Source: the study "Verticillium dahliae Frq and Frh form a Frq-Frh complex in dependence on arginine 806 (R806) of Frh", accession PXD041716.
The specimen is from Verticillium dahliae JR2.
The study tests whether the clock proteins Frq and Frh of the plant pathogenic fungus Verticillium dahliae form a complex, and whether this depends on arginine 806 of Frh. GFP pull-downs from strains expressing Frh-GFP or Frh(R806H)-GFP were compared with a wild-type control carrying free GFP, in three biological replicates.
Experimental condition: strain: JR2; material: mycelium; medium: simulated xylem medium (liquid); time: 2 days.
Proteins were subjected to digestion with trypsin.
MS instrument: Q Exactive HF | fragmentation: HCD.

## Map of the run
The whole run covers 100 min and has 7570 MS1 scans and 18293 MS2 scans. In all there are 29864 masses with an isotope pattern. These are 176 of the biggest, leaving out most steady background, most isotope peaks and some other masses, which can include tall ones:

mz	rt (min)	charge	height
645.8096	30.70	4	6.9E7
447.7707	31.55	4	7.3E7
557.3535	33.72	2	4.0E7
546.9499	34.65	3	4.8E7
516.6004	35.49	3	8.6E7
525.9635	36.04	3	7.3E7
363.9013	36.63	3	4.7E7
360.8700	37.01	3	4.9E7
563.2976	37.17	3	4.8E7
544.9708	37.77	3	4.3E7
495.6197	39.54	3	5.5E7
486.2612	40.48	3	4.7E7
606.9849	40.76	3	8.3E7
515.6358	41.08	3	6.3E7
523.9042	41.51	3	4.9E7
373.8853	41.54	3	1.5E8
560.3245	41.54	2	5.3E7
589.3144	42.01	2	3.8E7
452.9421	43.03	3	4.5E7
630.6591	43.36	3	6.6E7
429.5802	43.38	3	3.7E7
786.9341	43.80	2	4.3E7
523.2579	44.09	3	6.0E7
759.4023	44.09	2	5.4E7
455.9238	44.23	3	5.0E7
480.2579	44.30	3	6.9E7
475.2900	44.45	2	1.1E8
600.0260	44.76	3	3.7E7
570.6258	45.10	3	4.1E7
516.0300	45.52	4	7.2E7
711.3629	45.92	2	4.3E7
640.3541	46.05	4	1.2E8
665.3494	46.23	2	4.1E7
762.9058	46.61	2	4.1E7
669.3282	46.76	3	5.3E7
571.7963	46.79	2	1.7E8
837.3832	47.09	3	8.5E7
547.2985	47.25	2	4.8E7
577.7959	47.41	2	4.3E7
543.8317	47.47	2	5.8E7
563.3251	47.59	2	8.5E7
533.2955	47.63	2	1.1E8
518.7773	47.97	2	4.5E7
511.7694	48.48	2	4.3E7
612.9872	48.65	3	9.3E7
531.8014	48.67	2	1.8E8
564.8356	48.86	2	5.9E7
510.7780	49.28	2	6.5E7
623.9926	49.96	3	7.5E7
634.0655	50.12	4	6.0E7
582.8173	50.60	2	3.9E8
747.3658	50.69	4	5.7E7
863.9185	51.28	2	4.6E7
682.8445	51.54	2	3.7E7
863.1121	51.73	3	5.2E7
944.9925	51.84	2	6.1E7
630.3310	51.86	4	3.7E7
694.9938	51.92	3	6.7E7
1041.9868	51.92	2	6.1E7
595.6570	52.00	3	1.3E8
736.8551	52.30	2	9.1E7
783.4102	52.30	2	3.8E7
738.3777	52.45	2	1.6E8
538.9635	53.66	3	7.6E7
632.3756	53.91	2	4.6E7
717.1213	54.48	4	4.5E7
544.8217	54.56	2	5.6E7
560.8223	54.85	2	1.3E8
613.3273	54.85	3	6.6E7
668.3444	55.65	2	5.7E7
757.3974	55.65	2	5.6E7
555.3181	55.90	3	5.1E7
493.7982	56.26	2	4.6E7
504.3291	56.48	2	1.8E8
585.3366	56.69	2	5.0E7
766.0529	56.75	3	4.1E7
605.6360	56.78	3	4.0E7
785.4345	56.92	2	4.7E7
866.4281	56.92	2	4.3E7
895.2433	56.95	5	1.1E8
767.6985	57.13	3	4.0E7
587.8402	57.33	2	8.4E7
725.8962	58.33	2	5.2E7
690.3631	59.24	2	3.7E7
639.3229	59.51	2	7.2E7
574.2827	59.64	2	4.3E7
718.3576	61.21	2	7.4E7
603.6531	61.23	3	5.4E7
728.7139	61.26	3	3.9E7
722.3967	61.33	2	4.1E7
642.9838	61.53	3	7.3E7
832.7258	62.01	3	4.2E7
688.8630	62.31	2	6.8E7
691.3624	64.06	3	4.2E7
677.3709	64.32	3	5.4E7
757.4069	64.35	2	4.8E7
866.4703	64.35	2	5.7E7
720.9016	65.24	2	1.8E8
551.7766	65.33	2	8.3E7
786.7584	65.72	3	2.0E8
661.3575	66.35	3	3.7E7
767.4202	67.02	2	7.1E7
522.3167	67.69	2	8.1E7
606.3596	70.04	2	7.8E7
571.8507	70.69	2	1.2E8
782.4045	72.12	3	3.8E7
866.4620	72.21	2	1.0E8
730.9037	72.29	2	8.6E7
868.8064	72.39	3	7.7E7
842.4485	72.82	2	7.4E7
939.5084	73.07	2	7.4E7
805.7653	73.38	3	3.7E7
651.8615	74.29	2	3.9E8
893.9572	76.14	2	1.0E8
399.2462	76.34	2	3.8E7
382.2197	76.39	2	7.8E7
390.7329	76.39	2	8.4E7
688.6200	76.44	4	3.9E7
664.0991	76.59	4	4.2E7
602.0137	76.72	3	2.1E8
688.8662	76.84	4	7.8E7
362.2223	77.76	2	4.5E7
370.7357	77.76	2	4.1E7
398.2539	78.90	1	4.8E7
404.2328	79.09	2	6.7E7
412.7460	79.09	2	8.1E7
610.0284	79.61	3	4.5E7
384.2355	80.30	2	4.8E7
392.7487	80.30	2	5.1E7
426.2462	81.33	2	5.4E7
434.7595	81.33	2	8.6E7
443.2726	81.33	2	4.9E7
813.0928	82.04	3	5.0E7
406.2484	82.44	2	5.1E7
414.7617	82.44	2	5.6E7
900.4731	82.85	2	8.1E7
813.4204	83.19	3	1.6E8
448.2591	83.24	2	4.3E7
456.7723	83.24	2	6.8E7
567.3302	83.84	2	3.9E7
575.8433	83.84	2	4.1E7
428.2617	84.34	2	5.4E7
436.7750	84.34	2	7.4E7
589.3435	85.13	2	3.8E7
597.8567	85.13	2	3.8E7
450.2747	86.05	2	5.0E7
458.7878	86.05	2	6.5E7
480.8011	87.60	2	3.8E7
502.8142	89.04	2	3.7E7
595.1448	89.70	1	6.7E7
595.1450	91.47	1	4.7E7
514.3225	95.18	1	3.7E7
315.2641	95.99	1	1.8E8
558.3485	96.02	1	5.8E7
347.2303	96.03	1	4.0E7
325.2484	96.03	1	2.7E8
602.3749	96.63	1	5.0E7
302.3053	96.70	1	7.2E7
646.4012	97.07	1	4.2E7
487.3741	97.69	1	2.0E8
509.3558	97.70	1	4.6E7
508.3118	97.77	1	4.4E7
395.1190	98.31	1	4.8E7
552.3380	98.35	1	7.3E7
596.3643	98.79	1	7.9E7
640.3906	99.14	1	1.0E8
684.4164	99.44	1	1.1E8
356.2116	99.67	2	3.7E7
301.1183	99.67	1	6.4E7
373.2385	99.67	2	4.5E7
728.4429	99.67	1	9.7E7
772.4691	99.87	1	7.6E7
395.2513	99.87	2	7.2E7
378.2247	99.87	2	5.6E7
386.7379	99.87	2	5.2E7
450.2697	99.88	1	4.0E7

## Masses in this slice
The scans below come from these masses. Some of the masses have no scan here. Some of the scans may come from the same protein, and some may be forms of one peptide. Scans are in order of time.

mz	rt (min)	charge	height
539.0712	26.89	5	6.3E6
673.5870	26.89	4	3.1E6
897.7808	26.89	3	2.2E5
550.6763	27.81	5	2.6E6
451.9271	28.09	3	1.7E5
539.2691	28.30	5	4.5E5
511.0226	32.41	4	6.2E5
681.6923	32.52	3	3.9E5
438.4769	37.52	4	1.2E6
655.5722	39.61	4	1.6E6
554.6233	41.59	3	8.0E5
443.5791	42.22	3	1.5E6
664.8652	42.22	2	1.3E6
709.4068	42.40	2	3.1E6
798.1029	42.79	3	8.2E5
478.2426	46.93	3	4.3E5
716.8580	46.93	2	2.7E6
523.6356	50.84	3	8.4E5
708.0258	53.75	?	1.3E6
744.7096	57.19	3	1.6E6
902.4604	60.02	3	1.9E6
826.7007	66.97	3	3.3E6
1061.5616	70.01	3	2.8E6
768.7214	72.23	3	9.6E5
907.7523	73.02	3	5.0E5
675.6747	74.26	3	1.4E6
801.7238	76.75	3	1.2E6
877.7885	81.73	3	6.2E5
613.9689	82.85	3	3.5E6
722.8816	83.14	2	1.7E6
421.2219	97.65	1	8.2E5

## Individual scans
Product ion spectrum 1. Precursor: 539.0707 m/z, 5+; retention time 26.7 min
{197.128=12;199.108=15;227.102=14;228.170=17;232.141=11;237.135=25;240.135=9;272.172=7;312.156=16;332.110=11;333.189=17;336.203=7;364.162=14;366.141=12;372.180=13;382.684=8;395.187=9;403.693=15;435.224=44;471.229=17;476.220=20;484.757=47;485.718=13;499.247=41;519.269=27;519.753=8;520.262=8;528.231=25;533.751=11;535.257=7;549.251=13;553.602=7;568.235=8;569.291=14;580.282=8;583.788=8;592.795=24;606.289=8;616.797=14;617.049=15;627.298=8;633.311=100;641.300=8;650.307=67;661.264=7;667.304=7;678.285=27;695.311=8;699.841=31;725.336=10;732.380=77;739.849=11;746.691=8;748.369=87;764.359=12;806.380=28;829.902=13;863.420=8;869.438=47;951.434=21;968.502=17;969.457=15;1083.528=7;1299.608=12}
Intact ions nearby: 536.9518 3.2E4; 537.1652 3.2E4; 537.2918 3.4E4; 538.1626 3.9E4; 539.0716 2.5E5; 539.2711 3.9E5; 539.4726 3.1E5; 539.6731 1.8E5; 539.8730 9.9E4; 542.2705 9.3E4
Leading candidate: VKPEHANEKYPVDTDVHVNWTGR
Probability correct: 99%
Next best: none in contention
Source protein: 6-phosphogluconate dehydrogenase, decarboxylating (VDGE_04413, A0A444S3I9)
Interpreted peaks:
mz,ion
633.31,y5
748.37,y13²⁺
732.38,y6
650.31,y11²⁺
869.44,y7
484.76,y8²⁺
435.22,y7²⁺
499.25,y13³⁺
699.84,y12²⁺
519.27,y4
678.29,int. PEHANE
528.23,int. PVDTD
237.14,int. VH
592.80,y10²⁺
228.17,b2
968.50,y8
333.19,y3
312.16,int. PVD
199.11,int. PE-CO
227.10,int. PE
364.16,int. PEH
829.90,y14²⁺
197.13,int. PV
1299.61,y11
332.11,int. DTD
232.14,y2
533.75,y9-NH3²⁺
739.85,y13-NH3²⁺
641.30,y11-H2O²⁺
583.79,y10-H2O²⁺
627.30,int. PVDTDV
746.69,y19³⁺
336.20,int. VHV
1083.53,y9
553.60,y14³⁺

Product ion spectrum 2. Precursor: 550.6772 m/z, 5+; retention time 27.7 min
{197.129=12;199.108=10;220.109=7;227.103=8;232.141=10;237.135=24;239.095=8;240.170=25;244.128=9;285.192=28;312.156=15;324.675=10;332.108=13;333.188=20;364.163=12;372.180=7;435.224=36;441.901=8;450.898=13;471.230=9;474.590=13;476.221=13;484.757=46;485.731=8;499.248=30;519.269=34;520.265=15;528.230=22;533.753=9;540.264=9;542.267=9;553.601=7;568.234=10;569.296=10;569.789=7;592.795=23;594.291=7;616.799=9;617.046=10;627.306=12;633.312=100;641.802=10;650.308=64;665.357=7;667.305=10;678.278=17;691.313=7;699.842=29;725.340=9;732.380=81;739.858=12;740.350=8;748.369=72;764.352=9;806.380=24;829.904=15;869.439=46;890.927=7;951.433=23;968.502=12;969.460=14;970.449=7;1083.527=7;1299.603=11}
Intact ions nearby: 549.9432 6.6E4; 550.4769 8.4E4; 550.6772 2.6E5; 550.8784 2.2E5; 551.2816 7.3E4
Leading candidate: VKPEHANEK(cm)YPVDTDVHVNWTGR
Probability correct: 35%
Next best: VK(cm)PEHANEKYPVDTDVHVNWTGR - 35%; other - 30%
The peaks do not settle the modification site.
Source protein: 6-phosphogluconate dehydrogenase, decarboxylating (VDGE_04413, A0A444S3I9), if the peptide is right
Interpreted peaks, taking the likeliest candidate:
mz,ion
633.31,y5
732.38,y6
748.37,y13²⁺
650.31,y11²⁺
484.76,y8²⁺
869.44,y7
435.22,y7²⁺
519.27,y4
499.25,y13³⁺
699.84,y12²⁺
237.14,int. VH
592.80,y10²⁺
528.23,int. PVDTD
333.19,y3
312.16,int. PVD
829.90,y14²⁺
332.11,int. DTD
739.86,y13-NH3²⁺
968.50,y8
364.16,int. PEH
197.13,int. PV
1299.60,y11
232.14,y2
199.11,int. PE-CO
542.27,y9²⁺
533.75,y9-NH3²⁺
227.10,int. PE
553.60,y14³⁺
1083.53,y9

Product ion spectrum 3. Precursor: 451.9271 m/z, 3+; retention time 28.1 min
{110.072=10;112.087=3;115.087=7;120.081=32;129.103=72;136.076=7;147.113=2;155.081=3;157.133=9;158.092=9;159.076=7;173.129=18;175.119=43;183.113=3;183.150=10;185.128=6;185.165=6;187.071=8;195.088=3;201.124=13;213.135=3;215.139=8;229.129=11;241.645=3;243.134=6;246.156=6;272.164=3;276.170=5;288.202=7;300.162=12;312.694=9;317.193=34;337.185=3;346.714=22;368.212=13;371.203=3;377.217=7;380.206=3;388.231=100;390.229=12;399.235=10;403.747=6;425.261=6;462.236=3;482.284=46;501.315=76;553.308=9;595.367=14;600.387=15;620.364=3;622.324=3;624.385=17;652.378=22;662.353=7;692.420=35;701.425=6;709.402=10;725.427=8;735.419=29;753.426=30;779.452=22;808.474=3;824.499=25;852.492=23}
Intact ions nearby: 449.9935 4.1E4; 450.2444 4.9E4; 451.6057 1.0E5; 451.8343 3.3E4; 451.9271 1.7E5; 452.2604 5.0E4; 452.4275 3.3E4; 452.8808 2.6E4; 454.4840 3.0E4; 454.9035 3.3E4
Leading candidate: FKDAISPLGHIR
Probability correct: 99%
Next best: none in contention
Source protein: Uncharacterized protein (VDGE_05785, A0A444RZ39)
Interpreted peaks:
mz,ion
482.28,y4
175.12,y1
692.42,y6
120.08,imm(F)
346.71,y6²⁺
779.45,y7
595.37,y5
390.23,y7²⁺
110.07,imm(H)
158.09,y1-NH3
288.20,y2
662.35,b6
425.26,y3
276.17,b2
371.20,b7-H2O²⁺
462.24,b4
241.65,y4²⁺
380.21,b7²⁺
112.09,imm(R-NH3)
213.14,y3²⁺

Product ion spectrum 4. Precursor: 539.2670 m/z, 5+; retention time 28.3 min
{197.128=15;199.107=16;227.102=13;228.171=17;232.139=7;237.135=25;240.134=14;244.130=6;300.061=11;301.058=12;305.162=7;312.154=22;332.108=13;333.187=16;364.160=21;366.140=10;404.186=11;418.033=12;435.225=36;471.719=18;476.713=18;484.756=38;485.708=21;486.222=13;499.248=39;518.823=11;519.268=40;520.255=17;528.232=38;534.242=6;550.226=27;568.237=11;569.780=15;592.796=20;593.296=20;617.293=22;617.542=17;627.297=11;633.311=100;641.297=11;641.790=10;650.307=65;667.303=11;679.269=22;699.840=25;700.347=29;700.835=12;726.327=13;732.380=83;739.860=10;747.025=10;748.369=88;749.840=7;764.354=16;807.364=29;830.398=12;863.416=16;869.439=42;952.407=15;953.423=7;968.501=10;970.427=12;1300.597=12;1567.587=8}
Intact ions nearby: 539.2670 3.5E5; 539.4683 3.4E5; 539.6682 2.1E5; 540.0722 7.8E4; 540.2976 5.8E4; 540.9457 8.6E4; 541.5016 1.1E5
Relative to scan 1, the neutral mass is about 0.98 Da heavier. The peaks in common include scan 1's y7²⁺, y8, y8²⁺, y10²⁺, y11²⁺, y12²⁺, y13²⁺ and y13³⁺. Moved by the same mass, divided by the ion's charge: that scan's y19³⁺ to 747.03.
Leading candidate: VKPEHAN(deam)EKYPVDTDVHVNWTGR
Probability correct: 65%
Next best: VKPEHANEKYPVDTDVHVNWTGR isolated at M+1 - 15%; other - 20%
Either deamidation, or the instrument picked a heavier isotope.
Source protein: 6-phosphogluconate dehydrogenase, decarboxylating (VDGE_04413, A0A444S3I9), if the peptide is right
Interpreted peaks, taking the likeliest candidate:
mz,ion
633.31,y5
748.37,y13²⁺
732.38,y6
650.31,y11²⁺
869.44,y7
519.27,y4
499.25,y13³⁺
528.23,int. PVDTD
484.76,y8²⁺
435.23,y7²⁺
700.35,y12²⁺ iso1
550.23,int. PEHAN(deam)
699.84,y12²⁺
237.14,int. VH
679.27,int. PEHAN(deam)E
312.15,int. PVD
364.16,int. PEH
592.80,y10²⁺
593.30,y10²⁺ iso1
228.17,b2
333.19,y3
199.11,int. PE-CO
197.13,int. PV
227.10,int. PE
332.11,int. DTD
627.30,int. PVDTDV
641.30,y11-H2O²⁺
747.03,y19³⁺
968.50,y8
739.86,y13-NH3²⁺
641.79,y11-NH3²⁺
232.14,y2

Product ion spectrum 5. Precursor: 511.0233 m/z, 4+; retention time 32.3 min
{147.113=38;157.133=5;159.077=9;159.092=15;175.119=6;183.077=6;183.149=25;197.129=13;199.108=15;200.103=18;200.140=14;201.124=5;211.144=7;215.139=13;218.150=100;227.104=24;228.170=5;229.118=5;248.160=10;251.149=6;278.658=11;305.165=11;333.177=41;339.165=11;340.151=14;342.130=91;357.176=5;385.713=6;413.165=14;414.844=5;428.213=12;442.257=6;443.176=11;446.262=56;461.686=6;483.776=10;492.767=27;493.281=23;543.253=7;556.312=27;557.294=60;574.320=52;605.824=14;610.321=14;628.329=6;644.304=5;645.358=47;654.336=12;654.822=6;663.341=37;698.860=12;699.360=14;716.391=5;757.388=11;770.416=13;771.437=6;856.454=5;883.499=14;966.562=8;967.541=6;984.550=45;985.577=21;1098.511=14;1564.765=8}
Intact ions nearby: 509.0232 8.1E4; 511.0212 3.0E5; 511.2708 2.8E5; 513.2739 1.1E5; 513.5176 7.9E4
Leading candidate: KVIYEHLTPEDAAQLDAK
Probability correct: 99%
Next best: none in contention
Source protein: Semialdehyde dehydrogenase NAD-binding domain-containing protein (BJF96_g8554, A0A2J8DS26)
Interpreted peaks:
mz,ion
218.15,y2
342.13,int. PED
557.29,y5-NH3
446.26,y4
574.32,y5
645.36,y6
984.55,b8
333.18,y3
147.11,y1
663.34,b11²⁺
556.31,y5-H2O
227.10,int. PE
200.10,int. AQ
199.11,int. TP
413.17,int. PEDA
200.14,y2-H2O
605.82,b10²⁺
883.50,b7
699.36,y7-NH3
215.14,int. LT
197.13,int. LT-H2O
770.42,b6
654.34,b11-H2O²⁺
428.21,int. AQLD
698.86,b12²⁺
443.18,int. TPED
278.66,y5-H2O²⁺
483.78,b8-H2O²⁺
211.14,b2-NH3
543.25,int. IYEH
442.26,b7²⁺
628.33,y6-NH3
385.71,b6²⁺
654.82,b11-NH3²⁺
251.15,int. HL
229.12,int. LD
716.39,y7
357.18,int. QLD
228.17,b2
201.12,y2-NH3

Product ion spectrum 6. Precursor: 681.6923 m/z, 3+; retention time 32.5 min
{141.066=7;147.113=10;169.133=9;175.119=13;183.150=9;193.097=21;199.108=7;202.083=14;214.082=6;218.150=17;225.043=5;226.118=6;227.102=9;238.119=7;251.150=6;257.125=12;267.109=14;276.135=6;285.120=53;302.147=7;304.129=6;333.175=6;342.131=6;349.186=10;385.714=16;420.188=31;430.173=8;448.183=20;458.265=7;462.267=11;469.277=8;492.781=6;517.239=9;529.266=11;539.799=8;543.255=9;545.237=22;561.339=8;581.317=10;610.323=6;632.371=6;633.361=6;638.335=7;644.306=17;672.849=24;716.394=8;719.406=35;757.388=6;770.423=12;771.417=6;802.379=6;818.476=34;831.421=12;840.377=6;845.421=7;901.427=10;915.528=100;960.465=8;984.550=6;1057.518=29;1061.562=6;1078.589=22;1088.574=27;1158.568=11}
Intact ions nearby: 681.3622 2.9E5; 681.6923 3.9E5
Leading candidate: KVIYEHLTPEDAAQLDAK isolated at M+2
Probability correct: 99%
Next best: none in contention
Source protein: Semialdehyde dehydrogenase NAD-binding domain-containing protein (BJF96_g8554, A0A2J8DS26)
Interpreted peaks:
mz,ion
1057.52,y10
218.15,y2
385.71,b6²⁺
831.42,y8
770.42,b6
1158.57,y11
529.27,y10²⁺
147.11,y1
716.39,y7
960.47,y9
633.36,b5
333.18,y3
492.78,b8²⁺
984.55,b8

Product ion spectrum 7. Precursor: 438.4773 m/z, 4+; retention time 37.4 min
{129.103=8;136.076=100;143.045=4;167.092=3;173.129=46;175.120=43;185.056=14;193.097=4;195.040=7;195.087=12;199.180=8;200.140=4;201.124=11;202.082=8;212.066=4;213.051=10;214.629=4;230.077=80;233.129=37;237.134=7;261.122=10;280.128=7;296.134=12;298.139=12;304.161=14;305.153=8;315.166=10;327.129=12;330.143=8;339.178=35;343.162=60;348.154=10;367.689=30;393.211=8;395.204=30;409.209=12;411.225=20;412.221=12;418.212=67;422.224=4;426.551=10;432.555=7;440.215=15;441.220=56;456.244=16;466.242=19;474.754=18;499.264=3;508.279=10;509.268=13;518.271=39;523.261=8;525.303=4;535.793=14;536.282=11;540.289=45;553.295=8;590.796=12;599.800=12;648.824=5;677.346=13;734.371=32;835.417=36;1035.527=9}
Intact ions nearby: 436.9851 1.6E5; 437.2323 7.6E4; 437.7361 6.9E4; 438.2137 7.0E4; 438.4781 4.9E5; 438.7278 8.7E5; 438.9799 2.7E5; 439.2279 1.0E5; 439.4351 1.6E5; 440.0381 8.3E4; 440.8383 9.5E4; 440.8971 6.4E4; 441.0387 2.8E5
Leading candidate: DNLIPYSLTGHVHER
Probability correct: 99%
Next best: none in contention
Source protein: Semialdehyde dehydrogenase NAD-binding domain-containing protein (BJF96_g8554, A0A2J8DS26)
Interpreted peaks:
mz,ion
136.08,imm(Y)
230.08,b2
418.21,y7²⁺
343.16,b3
441.22,y3
173.13,int. SL-CO
540.29,y4
175.12,y1
518.27,y9²⁺
233.13,int. PY-CO
835.42,y7
339.18,y5²⁺
734.37,y6
395.20,int. TGHV
367.69,y6²⁺
466.24,y8-NH3²⁺
474.75,y8²⁺
456.24,b4
304.16,y2
509.27,y9-H2O²⁺
677.35,y5
409.21,y7-H2O²⁺
599.80,y10²⁺
296.13,int. TGH
590.80,y10-H2O²⁺
195.09,int. GH
201.12,int. SL
315.17,a3
213.05,b2-NH3
261.12,int. PY
348.15,int. PYS
1035.53,y9
553.30,b5
202.08,a2
330.14,int. PYS-H2O
523.26,y4-NH3
237.13,int. HV
432.56,y11³⁺
212.07,b2-H2O
525.30,a5
167.09,int. GH-CO

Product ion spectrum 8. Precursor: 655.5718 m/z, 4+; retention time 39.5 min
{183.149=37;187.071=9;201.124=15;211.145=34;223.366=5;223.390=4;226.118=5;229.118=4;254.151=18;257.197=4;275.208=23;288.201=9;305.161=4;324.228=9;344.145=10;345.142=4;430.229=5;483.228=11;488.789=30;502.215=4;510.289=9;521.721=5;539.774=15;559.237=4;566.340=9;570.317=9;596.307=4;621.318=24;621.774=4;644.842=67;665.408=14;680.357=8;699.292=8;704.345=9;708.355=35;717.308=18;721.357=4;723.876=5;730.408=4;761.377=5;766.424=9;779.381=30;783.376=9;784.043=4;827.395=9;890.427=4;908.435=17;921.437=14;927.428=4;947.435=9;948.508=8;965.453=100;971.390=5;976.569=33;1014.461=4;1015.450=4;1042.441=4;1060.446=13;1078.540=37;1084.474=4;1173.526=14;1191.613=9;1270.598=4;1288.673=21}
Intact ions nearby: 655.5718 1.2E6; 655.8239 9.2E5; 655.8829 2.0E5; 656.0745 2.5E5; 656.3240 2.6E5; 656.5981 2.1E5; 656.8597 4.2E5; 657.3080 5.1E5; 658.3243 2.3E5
Leading candidate: ASLDDIKEDGESAPLLGEASGSSDKK
Probability correct: 99%
Next best: none in contention
Source protein: VWFA domain-containing protein (BJF96_g2306, A0A2J8EAV3)
Interpreted peaks:
mz,ion
965.45,y10
644.84,y13²⁺
1078.54,y11
183.15,int. PL-CO
708.36,y7
211.15,int. PL
779.38,y8
621.32,y6
275.21,y2
1288.67,y13
254.15,b3-H2O
908.44,y9
201.12,int. SL
539.77,y11²⁺
1173.53,b11
483.23,y10²⁺
344.15,int. LDD
187.07,int. GE
947.44,y10-H2O
324.23,int. PLL
783.38,y23³⁺
510.29,int. PLLGE
1191.61,y12
680.36,y14²⁺
761.38,y8-H2O
430.23,y13³⁺
723.88,y15²⁺
596.31,y12²⁺
257.20,y2-H2O
621.77,b12-H2O²⁺
229.12,int. LD
502.22,b5
890.43,y9-H2O
345.14,int. GESA

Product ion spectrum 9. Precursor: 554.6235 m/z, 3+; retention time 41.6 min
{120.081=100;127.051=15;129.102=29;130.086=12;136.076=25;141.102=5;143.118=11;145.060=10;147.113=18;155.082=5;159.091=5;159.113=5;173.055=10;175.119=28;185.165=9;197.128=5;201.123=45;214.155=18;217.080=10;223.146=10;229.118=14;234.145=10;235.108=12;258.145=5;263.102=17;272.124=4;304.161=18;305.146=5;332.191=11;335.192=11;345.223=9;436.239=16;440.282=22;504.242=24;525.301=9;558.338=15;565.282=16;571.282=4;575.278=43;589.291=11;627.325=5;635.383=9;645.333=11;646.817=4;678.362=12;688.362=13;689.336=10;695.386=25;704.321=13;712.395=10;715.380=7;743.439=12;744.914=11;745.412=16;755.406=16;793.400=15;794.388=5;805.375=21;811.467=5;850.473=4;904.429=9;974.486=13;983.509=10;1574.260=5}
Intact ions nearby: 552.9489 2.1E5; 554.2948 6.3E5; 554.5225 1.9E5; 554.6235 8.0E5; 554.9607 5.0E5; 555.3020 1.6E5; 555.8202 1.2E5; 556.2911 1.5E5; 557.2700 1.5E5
Leading candidate: KANPFSISEIAAEER
Probability correct: 99%
Next best: none in contention
Source protein: tRNA pseudouridine synthase 1 (BJF96_g9927, A0AA44W8G3)
Interpreted peaks:
mz,ion
120.08,imm(F)
575.28,y5
175.12,y1
504.24,y4
304.16,y2
974.49,b9
688.36,y6
645.33,b6
904.43,y8
627.33,b6-H2O
Looks chimeric with: GDVVRVEIDLETTSK (3+, m/z 554.30): y1 147.11, b2 173.06, y2 234.15, b3 272.12, y3 335.19, y4 436.24, y5 565.28, y6 678.36, b7 755.41, b9 983.51

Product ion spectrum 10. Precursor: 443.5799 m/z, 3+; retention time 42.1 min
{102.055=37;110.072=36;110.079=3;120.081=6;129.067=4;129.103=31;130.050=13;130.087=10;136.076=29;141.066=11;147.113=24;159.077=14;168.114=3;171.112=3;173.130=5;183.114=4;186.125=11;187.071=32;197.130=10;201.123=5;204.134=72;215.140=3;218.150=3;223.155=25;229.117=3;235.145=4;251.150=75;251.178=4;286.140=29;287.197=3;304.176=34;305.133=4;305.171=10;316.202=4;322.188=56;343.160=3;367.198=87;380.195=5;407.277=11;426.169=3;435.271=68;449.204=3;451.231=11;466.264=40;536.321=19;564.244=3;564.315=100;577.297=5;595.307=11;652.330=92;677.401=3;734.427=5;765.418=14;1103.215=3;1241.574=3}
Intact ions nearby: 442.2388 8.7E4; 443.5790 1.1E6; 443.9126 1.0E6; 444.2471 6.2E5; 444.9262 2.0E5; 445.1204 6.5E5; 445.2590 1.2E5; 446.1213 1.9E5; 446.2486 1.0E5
Leading candidate: HLALEIGEVYGK
Probability correct: 99%
Next best: none in contention
Source protein: 26S proteasome regulatory subunit RPN1 (BJF96_g8535, A0AA44WAS4)
Interpreted peaks:
mz,ion
564.32,b5
652.33,y6
367.20,y3
251.15,b2
204.13,y2
435.27,b4
322.19,b3
466.26,y4
102.06,imm(E)
110.07,imm(H)
304.18,b3-H2O
187.07,int. GE
129.10,y1-H2O
286.14,int. GEV
136.08,imm(Y)
223.16,a2
147.11,y1
536.32,a5
765.42,y7
159.08,int. GE-CO
186.13,y2-H2O
407.28,a4
595.31,y5
130.09,y1-NH3
577.30,y5-H2O
201.12,int. EV-CO
229.12,int. EV
677.40,b6
171.11,int. IG
449.20,int. GEVY

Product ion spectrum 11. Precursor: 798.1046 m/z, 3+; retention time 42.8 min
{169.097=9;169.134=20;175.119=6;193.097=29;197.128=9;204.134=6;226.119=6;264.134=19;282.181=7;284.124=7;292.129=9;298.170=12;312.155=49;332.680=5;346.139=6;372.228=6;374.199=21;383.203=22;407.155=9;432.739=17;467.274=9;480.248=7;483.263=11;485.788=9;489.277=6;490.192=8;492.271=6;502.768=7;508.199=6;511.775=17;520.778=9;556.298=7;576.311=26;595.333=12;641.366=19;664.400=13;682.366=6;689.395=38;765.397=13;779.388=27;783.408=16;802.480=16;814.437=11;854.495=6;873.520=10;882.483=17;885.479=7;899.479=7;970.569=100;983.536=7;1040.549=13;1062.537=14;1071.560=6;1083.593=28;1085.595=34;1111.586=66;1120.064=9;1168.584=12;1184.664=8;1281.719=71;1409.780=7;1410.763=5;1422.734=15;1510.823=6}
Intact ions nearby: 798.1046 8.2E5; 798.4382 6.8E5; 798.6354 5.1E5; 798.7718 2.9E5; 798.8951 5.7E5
Leading candidate: RAPAAQSTVTGAPVDPAIISSQVR
Probability correct: 99%
Next best: none in contention
Source protein: LsmAD domain-containing protein (VDGE_04056, A0A444SAE2)
Interpreted peaks:
mz,ion
970.57,y9
1281.72,y12
1111.59,b12
312.16,int. PVD
689.40,y6
1085.60,y10
1083.59,a12
576.31,y5
383.20,b8-H2O²⁺
169.13,int. PV-CO
641.37,y12²⁺
882.48,b9
511.78,b11-H2O²⁺
432.74,b9-H2O²⁺
783.41,b8
802.48,y7
1422.73,b15
1040.55,b11
765.40,b8-H2O
595.33,b6
298.17,b6²⁺
483.26,b10-H2O²⁺
873.52,y8
485.79,y9²⁺
467.27,b5
197.13,int. PV
169.10,int. AP
520.78,b11²⁺
1184.66,y11
983.54,b10
556.30,b12²⁺
1409.78,y14
282.18,int. PAI
480.25,int. PVDPA
284.12,int. DPA
489.28,y4
492.27,b10²⁺
682.37,b7
1510.82,y15
226.12,int. GAP
175.12,y1
332.68,b7-H2O²⁺

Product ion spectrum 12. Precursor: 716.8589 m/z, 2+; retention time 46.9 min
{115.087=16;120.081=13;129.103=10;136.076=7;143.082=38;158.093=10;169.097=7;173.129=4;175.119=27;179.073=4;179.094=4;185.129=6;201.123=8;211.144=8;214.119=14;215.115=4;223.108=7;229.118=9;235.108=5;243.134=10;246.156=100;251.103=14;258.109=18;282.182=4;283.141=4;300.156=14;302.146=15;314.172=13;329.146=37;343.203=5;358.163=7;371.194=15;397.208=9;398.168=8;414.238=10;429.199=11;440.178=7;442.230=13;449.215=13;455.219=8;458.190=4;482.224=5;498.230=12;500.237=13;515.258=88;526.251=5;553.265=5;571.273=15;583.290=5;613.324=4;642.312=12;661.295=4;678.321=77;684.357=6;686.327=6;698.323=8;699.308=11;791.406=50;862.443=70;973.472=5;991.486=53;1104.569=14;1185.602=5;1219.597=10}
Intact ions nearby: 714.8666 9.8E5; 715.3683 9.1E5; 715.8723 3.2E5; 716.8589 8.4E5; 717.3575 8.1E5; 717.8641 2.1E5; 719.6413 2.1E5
Leading candidate: AAADLEALYPGDAR
Probability correct: 99%
Next best: none in contention
Source protein: N-acetyltransferase domain-containing protein (BJF96_g5427, A0A2J8FJE8)
Interpreted peaks:
mz,ion
246.16,y2
515.26,y5
678.32,y6
862.44,y8
991.49,y9
791.41,y7
143.08,b2
329.15,b4
175.12,y1
258.11,int. AAD
115.09,a2
571.27,b6
371.19,int. AADL
1104.57,y10
214.12,b3
300.16,int. ADL
314.17,int. LEA
442.23,b5
498.23,y5-NH3
642.31,b7
429.20,int. ADLE
1219.60,y11
243.13,int. LE
414.24,a5
158.09,y1-NH3
229.12,int. DL
201.12,int. DL-CO
358.16,int. DLE
136.08,imm(Y)
185.13,int. AL
973.47,y9-H2O
553.27,b6-H2O
661.30,y6-NH3

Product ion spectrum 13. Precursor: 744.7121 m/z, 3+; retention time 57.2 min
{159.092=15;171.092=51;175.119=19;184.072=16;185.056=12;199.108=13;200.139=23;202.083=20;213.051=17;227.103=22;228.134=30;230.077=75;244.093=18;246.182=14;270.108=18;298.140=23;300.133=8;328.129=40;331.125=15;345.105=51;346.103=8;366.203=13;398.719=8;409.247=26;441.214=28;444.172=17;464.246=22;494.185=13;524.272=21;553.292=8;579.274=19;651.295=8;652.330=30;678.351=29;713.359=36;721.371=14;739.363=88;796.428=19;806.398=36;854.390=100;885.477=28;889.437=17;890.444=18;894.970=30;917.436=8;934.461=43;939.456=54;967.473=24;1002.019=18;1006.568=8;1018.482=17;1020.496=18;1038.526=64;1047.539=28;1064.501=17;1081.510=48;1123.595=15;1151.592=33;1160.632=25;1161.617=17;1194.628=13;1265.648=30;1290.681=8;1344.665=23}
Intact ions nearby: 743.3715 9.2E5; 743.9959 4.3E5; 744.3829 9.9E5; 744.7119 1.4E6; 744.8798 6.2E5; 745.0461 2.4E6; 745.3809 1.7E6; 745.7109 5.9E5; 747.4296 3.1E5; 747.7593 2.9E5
Leading candidate: NDDVLRPEVLNLDSGADYVK
Probability correct: 99%
Next best: none in contention
Source protein: Phosphoacetylglucosamine mutase (BJF96_g8476, A0AA45AIW7)
Interpreted peaks:
mz,ion
854.39,y8
739.36,y7
230.08,b2
1038.53,b9
939.46,b8
345.11,b3
1081.51,y10
713.36,b6
1151.59,b10
652.33,y6
1265.65,b11
228.13,int. LN
894.97,y16²⁺
409.25,y3
967.47,y9
200.14,int. LN-CO
227.10,int. PE
524.27,y4
202.08,a2
1002.02,y18²⁺
244.09,int. GAD
444.17,b4
1064.50,y10-NH3
213.05,b2-NH3
331.13,int. DSGA
246.18,y2
199.11,int. PE-CO

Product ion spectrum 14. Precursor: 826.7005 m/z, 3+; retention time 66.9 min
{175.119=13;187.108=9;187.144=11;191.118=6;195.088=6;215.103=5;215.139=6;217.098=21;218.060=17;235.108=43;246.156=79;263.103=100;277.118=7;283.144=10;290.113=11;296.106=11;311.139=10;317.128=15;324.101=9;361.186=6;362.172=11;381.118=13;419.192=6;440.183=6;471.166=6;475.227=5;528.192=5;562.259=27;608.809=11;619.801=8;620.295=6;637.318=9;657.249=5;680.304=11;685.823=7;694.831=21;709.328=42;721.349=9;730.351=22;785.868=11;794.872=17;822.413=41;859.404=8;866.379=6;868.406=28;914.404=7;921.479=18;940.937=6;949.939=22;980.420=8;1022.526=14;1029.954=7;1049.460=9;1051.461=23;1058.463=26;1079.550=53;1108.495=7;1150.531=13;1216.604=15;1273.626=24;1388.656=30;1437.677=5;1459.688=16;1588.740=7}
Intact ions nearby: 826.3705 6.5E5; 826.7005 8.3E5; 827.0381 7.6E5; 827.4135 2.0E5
Leading candidate: FDVGC(cam)YFEAN(deam)GHGTVLFSNDAR isolated at M+1
Probability correct: 90%
Next best: none in contention
Source protein: Phosphoacetylglucosamine mutase (BJF96_g8476, A0AA45AIW7)
Interpreted peaks:
mz,ion
263.10,b2
246.16,y2
1079.55,y10
235.11,a2
709.33,y6
822.41,y7
1388.66,y13
868.41,y16²⁺
562.26,y5
1058.46,y19²⁺
1273.63,y12
949.94,y17²⁺
730.35,y14²⁺
694.83,y13²⁺
921.48,y8
794.87,y15²⁺
218.06,int. GC(cam)
1459.69,y14
317.13,int. VGC(cam)
1216.60,y11
1022.53,y9
175.12,y1
608.81,y11²⁺
362.17,b3
296.11,int. C(cam)Y-CO
785.87,y15-H2O²⁺
311.14,int. YF
283.14,int. YF-CO
637.32,y12²⁺
187.11,int. DV-CO
721.35,y14-H2O²⁺
324.10,int. C(cam)Y
1049.46,y19-H2O²⁺
859.40,y16-H2O²⁺
1029.95,y18²⁺
685.82,y13-H2O²⁺
1588.74,y15
277.12,int. FE
419.19,b4
940.94,y17-H2O²⁺
195.09,int. GH
361.19,y3
440.18,int. YFE
528.19,int. GC(cam)YF
215.10,int. DV
475.23,y4

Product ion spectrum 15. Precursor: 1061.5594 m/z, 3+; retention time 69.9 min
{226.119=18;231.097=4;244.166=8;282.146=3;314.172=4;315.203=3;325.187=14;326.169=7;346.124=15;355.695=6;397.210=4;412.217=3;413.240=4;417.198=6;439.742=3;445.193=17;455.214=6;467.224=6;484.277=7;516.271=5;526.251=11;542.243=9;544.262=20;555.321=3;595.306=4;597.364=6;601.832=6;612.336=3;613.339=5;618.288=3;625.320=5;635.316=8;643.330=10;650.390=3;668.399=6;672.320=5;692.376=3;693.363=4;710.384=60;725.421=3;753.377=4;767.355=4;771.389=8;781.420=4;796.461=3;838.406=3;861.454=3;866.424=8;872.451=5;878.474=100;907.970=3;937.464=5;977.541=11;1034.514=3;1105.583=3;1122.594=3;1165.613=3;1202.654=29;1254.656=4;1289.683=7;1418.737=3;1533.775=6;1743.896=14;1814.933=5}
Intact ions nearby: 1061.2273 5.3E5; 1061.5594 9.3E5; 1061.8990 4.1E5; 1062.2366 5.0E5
Leading candidate: unidentified

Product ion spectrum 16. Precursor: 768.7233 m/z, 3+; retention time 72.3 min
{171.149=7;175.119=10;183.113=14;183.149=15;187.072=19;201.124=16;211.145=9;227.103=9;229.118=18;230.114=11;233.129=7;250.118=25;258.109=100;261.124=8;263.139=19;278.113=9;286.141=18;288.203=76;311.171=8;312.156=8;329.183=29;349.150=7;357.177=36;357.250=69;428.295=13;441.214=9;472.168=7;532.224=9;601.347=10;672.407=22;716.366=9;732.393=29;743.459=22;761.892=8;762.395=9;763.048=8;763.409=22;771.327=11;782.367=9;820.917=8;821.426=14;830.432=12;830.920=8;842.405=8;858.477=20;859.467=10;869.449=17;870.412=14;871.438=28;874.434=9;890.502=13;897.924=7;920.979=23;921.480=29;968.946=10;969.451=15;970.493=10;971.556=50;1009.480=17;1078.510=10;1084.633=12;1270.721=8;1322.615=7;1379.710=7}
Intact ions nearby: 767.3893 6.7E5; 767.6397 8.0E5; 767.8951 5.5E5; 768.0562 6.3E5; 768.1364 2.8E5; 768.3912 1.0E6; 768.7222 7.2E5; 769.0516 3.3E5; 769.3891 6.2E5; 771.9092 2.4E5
Leading candidate: (pyro)-QFLC(cam)IHGGLSPELHTLDDLR
Probability correct: 90%
Next best: none in contention
Source protein: Serine/threonine-protein phosphatase (BJF96_g5937, A0A2J8ESA1)
Interpreted peaks:
mz,ion
288.20,y2
732.39,y6
1009.48,b9
869.45,y7
821.43,y15-H2O²⁺
830.43,y15²⁺
175.12,y1
1078.51,b10-H2O
532.22,b4
762.40,y14²⁺ iso1
782.37,b6
761.89,y14²⁺
763.05,parent-NH3³⁺
1322.62,b12

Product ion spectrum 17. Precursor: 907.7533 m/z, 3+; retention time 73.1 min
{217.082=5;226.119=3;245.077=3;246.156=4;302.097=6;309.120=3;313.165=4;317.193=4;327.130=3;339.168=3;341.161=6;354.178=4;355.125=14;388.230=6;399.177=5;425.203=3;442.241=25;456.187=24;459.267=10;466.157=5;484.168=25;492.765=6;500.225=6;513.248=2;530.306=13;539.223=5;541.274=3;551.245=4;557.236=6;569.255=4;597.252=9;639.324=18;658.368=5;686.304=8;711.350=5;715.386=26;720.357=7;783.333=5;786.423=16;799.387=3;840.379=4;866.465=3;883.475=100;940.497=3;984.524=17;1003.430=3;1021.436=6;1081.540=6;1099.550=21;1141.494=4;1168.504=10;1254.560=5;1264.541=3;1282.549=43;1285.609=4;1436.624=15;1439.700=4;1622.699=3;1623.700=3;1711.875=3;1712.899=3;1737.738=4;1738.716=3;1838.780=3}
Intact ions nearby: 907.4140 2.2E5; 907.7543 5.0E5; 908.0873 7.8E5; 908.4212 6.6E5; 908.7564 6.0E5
Leading candidate: (pyro)-QAGDEIWTHFNPGWDTPAGQAAAAAR
Probability correct: 99%
Next best: none in contention
Source protein: N-acetyltransferase domain-containing protein (BJF96_g5427, A0A2J8FJE8)
Interpreted peaks:
mz,ion
883.48,y10
1282.55,b11
715.39,y8
484.17,b5
442.24,y10²⁺
456.19,int. PGWD
1099.55,y12
984.52,y11
786.42,y9
1436.62,b13
355.13,b4
530.31,y6
459.27,y5
1168.50,b10
597.25,b6
720.36,y15²⁺
500.23,int. THFN
1021.44,b9
388.23,y4
341.16,int. PGW
302.10,int. GDE
557.24,int. PGWDT
492.77,y11²⁺
1081.54,y12-H2O
711.35,y15-H2O²⁺
783.33,b7
217.08,int. DT
658.37,y7
399.18,int. HFN
1254.56,a11
466.16,b5-H2O
317.19,y3
1737.74,b15
1439.70,y15
354.18,int. PAGQ
246.16,y2
569.26,a6
245.08,int. DE
1623.70,b14 iso1
1838.78,b16
1003.43,b9-H2O
541.27,y12-H2O²⁺
327.13,a4
1264.54,b11-H2O
226.12,int. PAG
1622.70,b14

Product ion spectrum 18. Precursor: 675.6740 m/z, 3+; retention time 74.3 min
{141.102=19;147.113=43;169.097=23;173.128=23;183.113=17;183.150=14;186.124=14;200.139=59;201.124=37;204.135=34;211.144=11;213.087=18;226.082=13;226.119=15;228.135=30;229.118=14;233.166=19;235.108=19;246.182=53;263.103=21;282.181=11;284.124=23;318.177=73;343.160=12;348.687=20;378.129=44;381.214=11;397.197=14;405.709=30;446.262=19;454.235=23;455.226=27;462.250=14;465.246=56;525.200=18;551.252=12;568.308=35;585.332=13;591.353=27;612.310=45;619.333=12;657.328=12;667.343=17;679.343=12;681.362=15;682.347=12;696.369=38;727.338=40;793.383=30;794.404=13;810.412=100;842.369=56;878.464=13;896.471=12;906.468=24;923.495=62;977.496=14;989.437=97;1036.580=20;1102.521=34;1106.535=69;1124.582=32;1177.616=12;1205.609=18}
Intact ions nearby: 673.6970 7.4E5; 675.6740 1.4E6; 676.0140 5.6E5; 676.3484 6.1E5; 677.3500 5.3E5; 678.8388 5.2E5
Leading candidate: none found

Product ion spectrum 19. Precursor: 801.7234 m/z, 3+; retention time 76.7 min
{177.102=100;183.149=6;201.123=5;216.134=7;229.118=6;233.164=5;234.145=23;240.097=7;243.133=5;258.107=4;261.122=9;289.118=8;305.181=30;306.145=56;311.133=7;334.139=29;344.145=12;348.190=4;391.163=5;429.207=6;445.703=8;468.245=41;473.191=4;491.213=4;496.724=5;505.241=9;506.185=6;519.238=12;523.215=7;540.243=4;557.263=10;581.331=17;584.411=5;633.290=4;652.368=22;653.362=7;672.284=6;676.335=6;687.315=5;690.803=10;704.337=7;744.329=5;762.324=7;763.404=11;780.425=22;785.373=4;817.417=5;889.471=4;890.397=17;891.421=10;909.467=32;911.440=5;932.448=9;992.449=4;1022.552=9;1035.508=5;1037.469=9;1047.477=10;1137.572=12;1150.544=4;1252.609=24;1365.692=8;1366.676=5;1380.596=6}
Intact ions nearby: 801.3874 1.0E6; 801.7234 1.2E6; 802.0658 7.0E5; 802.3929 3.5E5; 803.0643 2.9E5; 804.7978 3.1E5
Leading candidate: FEGDK(cm)QQFLDDLEQALYASK
Probability correct: 65%
Next best: other - 35%
Source protein: 6-phosphogluconate dehydrogenase, decarboxylating (VDGE_04413, A0A444S3I9), if the peptide is right
Interpreted peaks:
mz,ion
306.15,a3
468.25,y4
909.47,y8
305.18,y3
334.14,b3
1252.61,y11
234.15,y2
780.43,y7
652.37,y6
581.33,y5
344.15,int. LDD
1137.57,y10
763.40,y7-NH3
1022.55,y9
1365.69,y12
240.10,int. EQ-H2O
216.13,y2-H2O
229.12,int. LD
1035.51,y17²⁺
201.12,int. LD-CO
243.13,int. LE
348.19,int. ALY
258.11,int. EQ
491.21,int. FLDD
473.19,int. DDLE

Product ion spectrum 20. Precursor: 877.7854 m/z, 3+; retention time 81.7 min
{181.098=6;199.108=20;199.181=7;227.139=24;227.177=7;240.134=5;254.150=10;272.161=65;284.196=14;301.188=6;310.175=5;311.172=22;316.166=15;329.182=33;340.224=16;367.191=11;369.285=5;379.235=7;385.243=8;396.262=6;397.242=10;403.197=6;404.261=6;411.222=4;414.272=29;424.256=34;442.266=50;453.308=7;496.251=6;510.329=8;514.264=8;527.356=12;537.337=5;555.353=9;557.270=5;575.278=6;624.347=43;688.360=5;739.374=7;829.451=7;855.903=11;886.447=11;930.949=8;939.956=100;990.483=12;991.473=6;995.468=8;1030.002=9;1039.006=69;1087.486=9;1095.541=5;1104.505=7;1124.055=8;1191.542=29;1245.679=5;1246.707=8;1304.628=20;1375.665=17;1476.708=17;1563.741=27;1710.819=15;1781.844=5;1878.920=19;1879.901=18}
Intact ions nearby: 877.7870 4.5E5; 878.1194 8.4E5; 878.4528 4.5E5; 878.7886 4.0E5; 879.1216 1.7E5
Leading candidate: SALLGIPTPAFSTALSW(diox)FDGYRTK
Probability correct: 90%
Next best: none in contention
Source protein: 6-phosphogluconate dehydrogenase, decarboxylating (VDGE_04413, A0A444S3I9)
Interpreted peaks:
mz,ion
939.96,y16²⁺
1039.01,y18²⁺
272.16,b3
442.27,b5
624.35,y5
424.26,b5-H2O
1191.54,y9
414.27,a5
1563.74,y13
1304.63,y10
199.11,int. PT
1878.92,y16
1375.67,y11
1476.71,y12
316.17,int. PAF
1710.82,y14
284.20,int. LLG
990.48,y17²⁺
527.36,a6
855.90,y14²⁺
886.45,y7
254.15,b3-H2O
555.35,b6
1087.49,y8-NH3
1030.00,y18-H2O²⁺
1124.06,y20²⁺
514.26,int. PTPAF
930.95,y16-H2O²⁺
385.24,b4
1104.51,y8
199.18,int. LL-CO
227.18,int. LL
739.37,y6
404.26,y3
181.10,int. PT-H2O
403.20,int. PAFS
1095.54,y19²⁺
1781.84,y15
537.34,b6-H2O

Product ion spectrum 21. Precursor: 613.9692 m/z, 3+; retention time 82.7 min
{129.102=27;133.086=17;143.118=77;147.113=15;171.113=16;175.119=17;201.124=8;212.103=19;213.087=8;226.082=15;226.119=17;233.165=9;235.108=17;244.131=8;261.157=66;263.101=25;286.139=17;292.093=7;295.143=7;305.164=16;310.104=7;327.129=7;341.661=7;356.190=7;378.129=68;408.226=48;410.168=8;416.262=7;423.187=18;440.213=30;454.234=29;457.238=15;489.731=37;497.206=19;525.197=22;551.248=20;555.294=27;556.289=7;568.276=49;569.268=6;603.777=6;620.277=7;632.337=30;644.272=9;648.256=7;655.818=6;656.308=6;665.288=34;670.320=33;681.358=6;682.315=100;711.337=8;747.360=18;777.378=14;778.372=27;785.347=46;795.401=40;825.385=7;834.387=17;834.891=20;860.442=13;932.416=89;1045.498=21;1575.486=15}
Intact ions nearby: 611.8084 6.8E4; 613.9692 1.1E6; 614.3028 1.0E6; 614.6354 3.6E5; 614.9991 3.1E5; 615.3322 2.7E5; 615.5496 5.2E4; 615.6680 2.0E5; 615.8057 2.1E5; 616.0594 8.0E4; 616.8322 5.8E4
Leading candidate: NPDLQNLLFDDFFNK
Probability correct: 99%
Next best: none in contention
Source protein: 6-phosphogluconate dehydrogenase, decarboxylating (VDGE_04413, A0A444S3I9)
Interpreted peaks:
mz,ion
682.32,b6
932.42,y7
378.13,int. FDD
261.16,y2
568.28,b5
408.23,y3
785.35,y6
795.40,b7
665.29,b6-NH3
670.32,y5
440.21,b4
778.37,b7-NH3
129.10,y1-H2O
555.29,y4
263.10,int. FD
525.20,int. FDDF
1045.50,y8
551.25,b5-NH3
212.10,b2
423.19,b4-NH3
235.11,int. FD-CO
147.11,y1
244.13,y2-NH3
213.09,int. PD
410.17,int. DFF
356.19,int. LQN
310.10,b3-NH3
295.14,int. FF
327.13,b3
681.36,int. PDLQNL

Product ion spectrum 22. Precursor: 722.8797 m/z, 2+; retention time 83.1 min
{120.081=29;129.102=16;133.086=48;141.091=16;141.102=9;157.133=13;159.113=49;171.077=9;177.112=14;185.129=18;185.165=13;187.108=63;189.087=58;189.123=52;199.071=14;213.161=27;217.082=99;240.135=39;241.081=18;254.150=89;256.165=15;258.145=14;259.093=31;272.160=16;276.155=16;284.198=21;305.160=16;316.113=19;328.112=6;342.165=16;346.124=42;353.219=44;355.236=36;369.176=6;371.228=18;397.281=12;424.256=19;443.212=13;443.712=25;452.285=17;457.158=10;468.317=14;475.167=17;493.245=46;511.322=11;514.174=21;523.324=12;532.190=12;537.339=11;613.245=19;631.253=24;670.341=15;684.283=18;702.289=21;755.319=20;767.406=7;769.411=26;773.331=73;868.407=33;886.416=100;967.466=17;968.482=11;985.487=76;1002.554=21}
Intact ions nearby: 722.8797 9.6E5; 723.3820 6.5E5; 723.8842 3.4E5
Leading candidate: SEEEGVAALVIASVA
Probability correct: 99%
Next best: none in contention
Source protein: diacylglycerol cholinephosphotransferase (BJF96_g9813, A0AA45AH57)
Interpreted peaks:
mz,ion
886.42,b9
217.08,b2
254.15,int. IAS-H2O
985.49,b10
773.33,b8
187.11,int. SV
189.09,a2
189.12,y2
159.11,int. SV-CO
346.12,b3
355.24,int. VAAL
868.41,b9-H2O
259.09,int. EE
213.16,int. LV
631.25,b6
702.29,b7
284.20,int. ALV
514.17,b5-H2O
755.32,b8-H2O
613.25,b6-H2O
316.11,int. EEG
241.08,int. EE-H2O
185.13,int. AL
371.23,int. VIAS
684.28,b7-H2O
967.47,b10-H2O
475.17,b4
276.16,y3
272.16,int. IAS
256.17,int. AAL
258.15,y3-H2O
199.07,b2-H2O
185.17,int. LV-CO
157.13,int. AL-CO
397.28,int. ALVI
532.19,b5
457.16,b4-H2O
328.11,b3-H2O

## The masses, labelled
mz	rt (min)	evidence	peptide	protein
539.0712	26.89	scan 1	VKPEHANEKYPVDTDVHVNWTGR	6-phosphogluconate dehydrogenase, decarboxylating (A0A444S3I9)
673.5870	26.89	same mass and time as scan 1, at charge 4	VKPEHANEKYPVDTDVHVNWTGR	6-phosphogluconate dehydrogenase, decarboxylating (A0A444S3I9)
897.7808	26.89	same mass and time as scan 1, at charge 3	VKPEHANEKYPVDTDVHVNWTGR	6-phosphogluconate dehydrogenase, decarboxylating (A0A444S3I9)
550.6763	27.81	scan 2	VKPEHANEK(cm)YPVDTDVHVNWTGR (only a guess)	6-phosphogluconate dehydrogenase, decarboxylating (A0A444S3I9), if the peptide is right
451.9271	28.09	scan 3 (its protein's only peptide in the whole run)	FKDAISPLGHIR	Uncharacterized protein (A0A444RZ39) (rests on one peptide)
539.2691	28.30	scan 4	VKPEHAN(deam)EKYPVDTDVHVNWTGR (uncertain)	6-phosphogluconate dehydrogenase, decarboxylating (A0A444S3I9), if the peptide is right
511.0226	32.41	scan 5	KVIYEHLTPEDAAQLDAK	Semialdehyde dehydrogenase NAD-binding domain-containing protein (A0A2J8DS26)
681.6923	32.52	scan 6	KVIYEHLTPEDAAQLDAK isolated at M+2	Semialdehyde dehydrogenase NAD-binding domain-containing protein (A0A2J8DS26)
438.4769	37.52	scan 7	DNLIPYSLTGHVHER	Semialdehyde dehydrogenase NAD-binding domain-containing protein (A0A2J8DS26)
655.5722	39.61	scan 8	ASLDDIKEDGESAPLLGEASGSSDKK	VWFA domain-containing protein (A0A2J8EAV3)
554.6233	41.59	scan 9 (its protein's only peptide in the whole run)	KANPFSISEIAAEER	tRNA pseudouridine synthase 1 (A0AA44W8G3) (rests on one peptide)
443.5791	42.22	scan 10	HLALEIGEVYGK	26S proteasome regulatory subunit RPN1 (A0AA44WAS4)
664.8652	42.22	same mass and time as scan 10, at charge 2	HLALEIGEVYGK	26S proteasome regulatory subunit RPN1 (A0AA44WAS4)
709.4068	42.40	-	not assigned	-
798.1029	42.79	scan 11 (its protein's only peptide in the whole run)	RAPAAQSTVTGAPVDPAIISSQVR	LsmAD domain-containing protein (A0A444SAE2) (rests on one peptide)
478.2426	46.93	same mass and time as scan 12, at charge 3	AAADLEALYPGDAR	N-acetyltransferase domain-containing protein (A0A2J8FJE8)
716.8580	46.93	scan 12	AAADLEALYPGDAR	N-acetyltransferase domain-containing protein (A0A2J8FJE8)
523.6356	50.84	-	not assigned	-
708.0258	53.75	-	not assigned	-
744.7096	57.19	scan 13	NDDVLRPEVLNLDSGADYVK	Phosphoacetylglucosamine mutase (A0AA45AIW7)
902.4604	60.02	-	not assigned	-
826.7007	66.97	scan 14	FDVGC(cam)YFEAN(deam)GHGTVLFSNDAR isolated at M+1	Phosphoacetylglucosamine mutase (A0AA45AIW7)
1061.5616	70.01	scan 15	not assigned	-
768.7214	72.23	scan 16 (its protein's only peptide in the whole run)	(pyro)-QFLC(cam)IHGGLSPELHTLDDLR	Serine/threonine-protein phosphatase (A0A2J8ESA1) (rests on one peptide)
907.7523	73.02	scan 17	(pyro)-QAGDEIWTHFNPGWDTPAGQAAAAAR	N-acetyltransferase domain-containing protein (A0A2J8FJE8)
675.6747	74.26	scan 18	not assigned	-
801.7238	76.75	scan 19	FEGDK(cm)QQFLDDLEQALYASK (uncertain)	6-phosphogluconate dehydrogenase, decarboxylating (A0A444S3I9), if the peptide is right
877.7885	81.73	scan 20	SALLGIPTPAFSTALSW(diox)FDGYRTK	6-phosphogluconate dehydrogenase, decarboxylating (A0A444S3I9)
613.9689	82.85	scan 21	NPDLQNLLFDDFFNK	6-phosphogluconate dehydrogenase, decarboxylating (A0A444S3I9)
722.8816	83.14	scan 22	SEEEGVAALVIASVA	diacylglycerol cholinephosphotransferase (A0AA45AH57)
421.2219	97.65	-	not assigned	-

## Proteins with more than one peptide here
- Scans 1, 20 and 21: 3 peptides of 6-phosphogluconate dehydrogenase, decarboxylating (VDGE_04413, A0A444S3I9). These scans cover residues 413-427, 443-466 and 487-509 of its 520 residues. Scans 2, 4 and 19 may belong here too.
- Scans 5, 6 and 7: 2 peptides of Semialdehyde dehydrogenase NAD-binding domain-containing protein (BJF96_g8554, A0A2J8DS26). These scans cover residues 140-157 and 275-289 of its 411 residues.
- Scans 12 and 17: 2 peptides of N-acetyltransferase domain-containing protein (BJF96_g5427, A0A2J8FJE8). These scans cover residues 32-57 and 119-132 of its 251 residues.
- Scans 13 and 14: 2 peptides of Phosphoacetylglucosamine mutase (BJF96_g8476, A0AA45AIW7). These scans cover residues 240-259 and 368-389 of its 536 residues.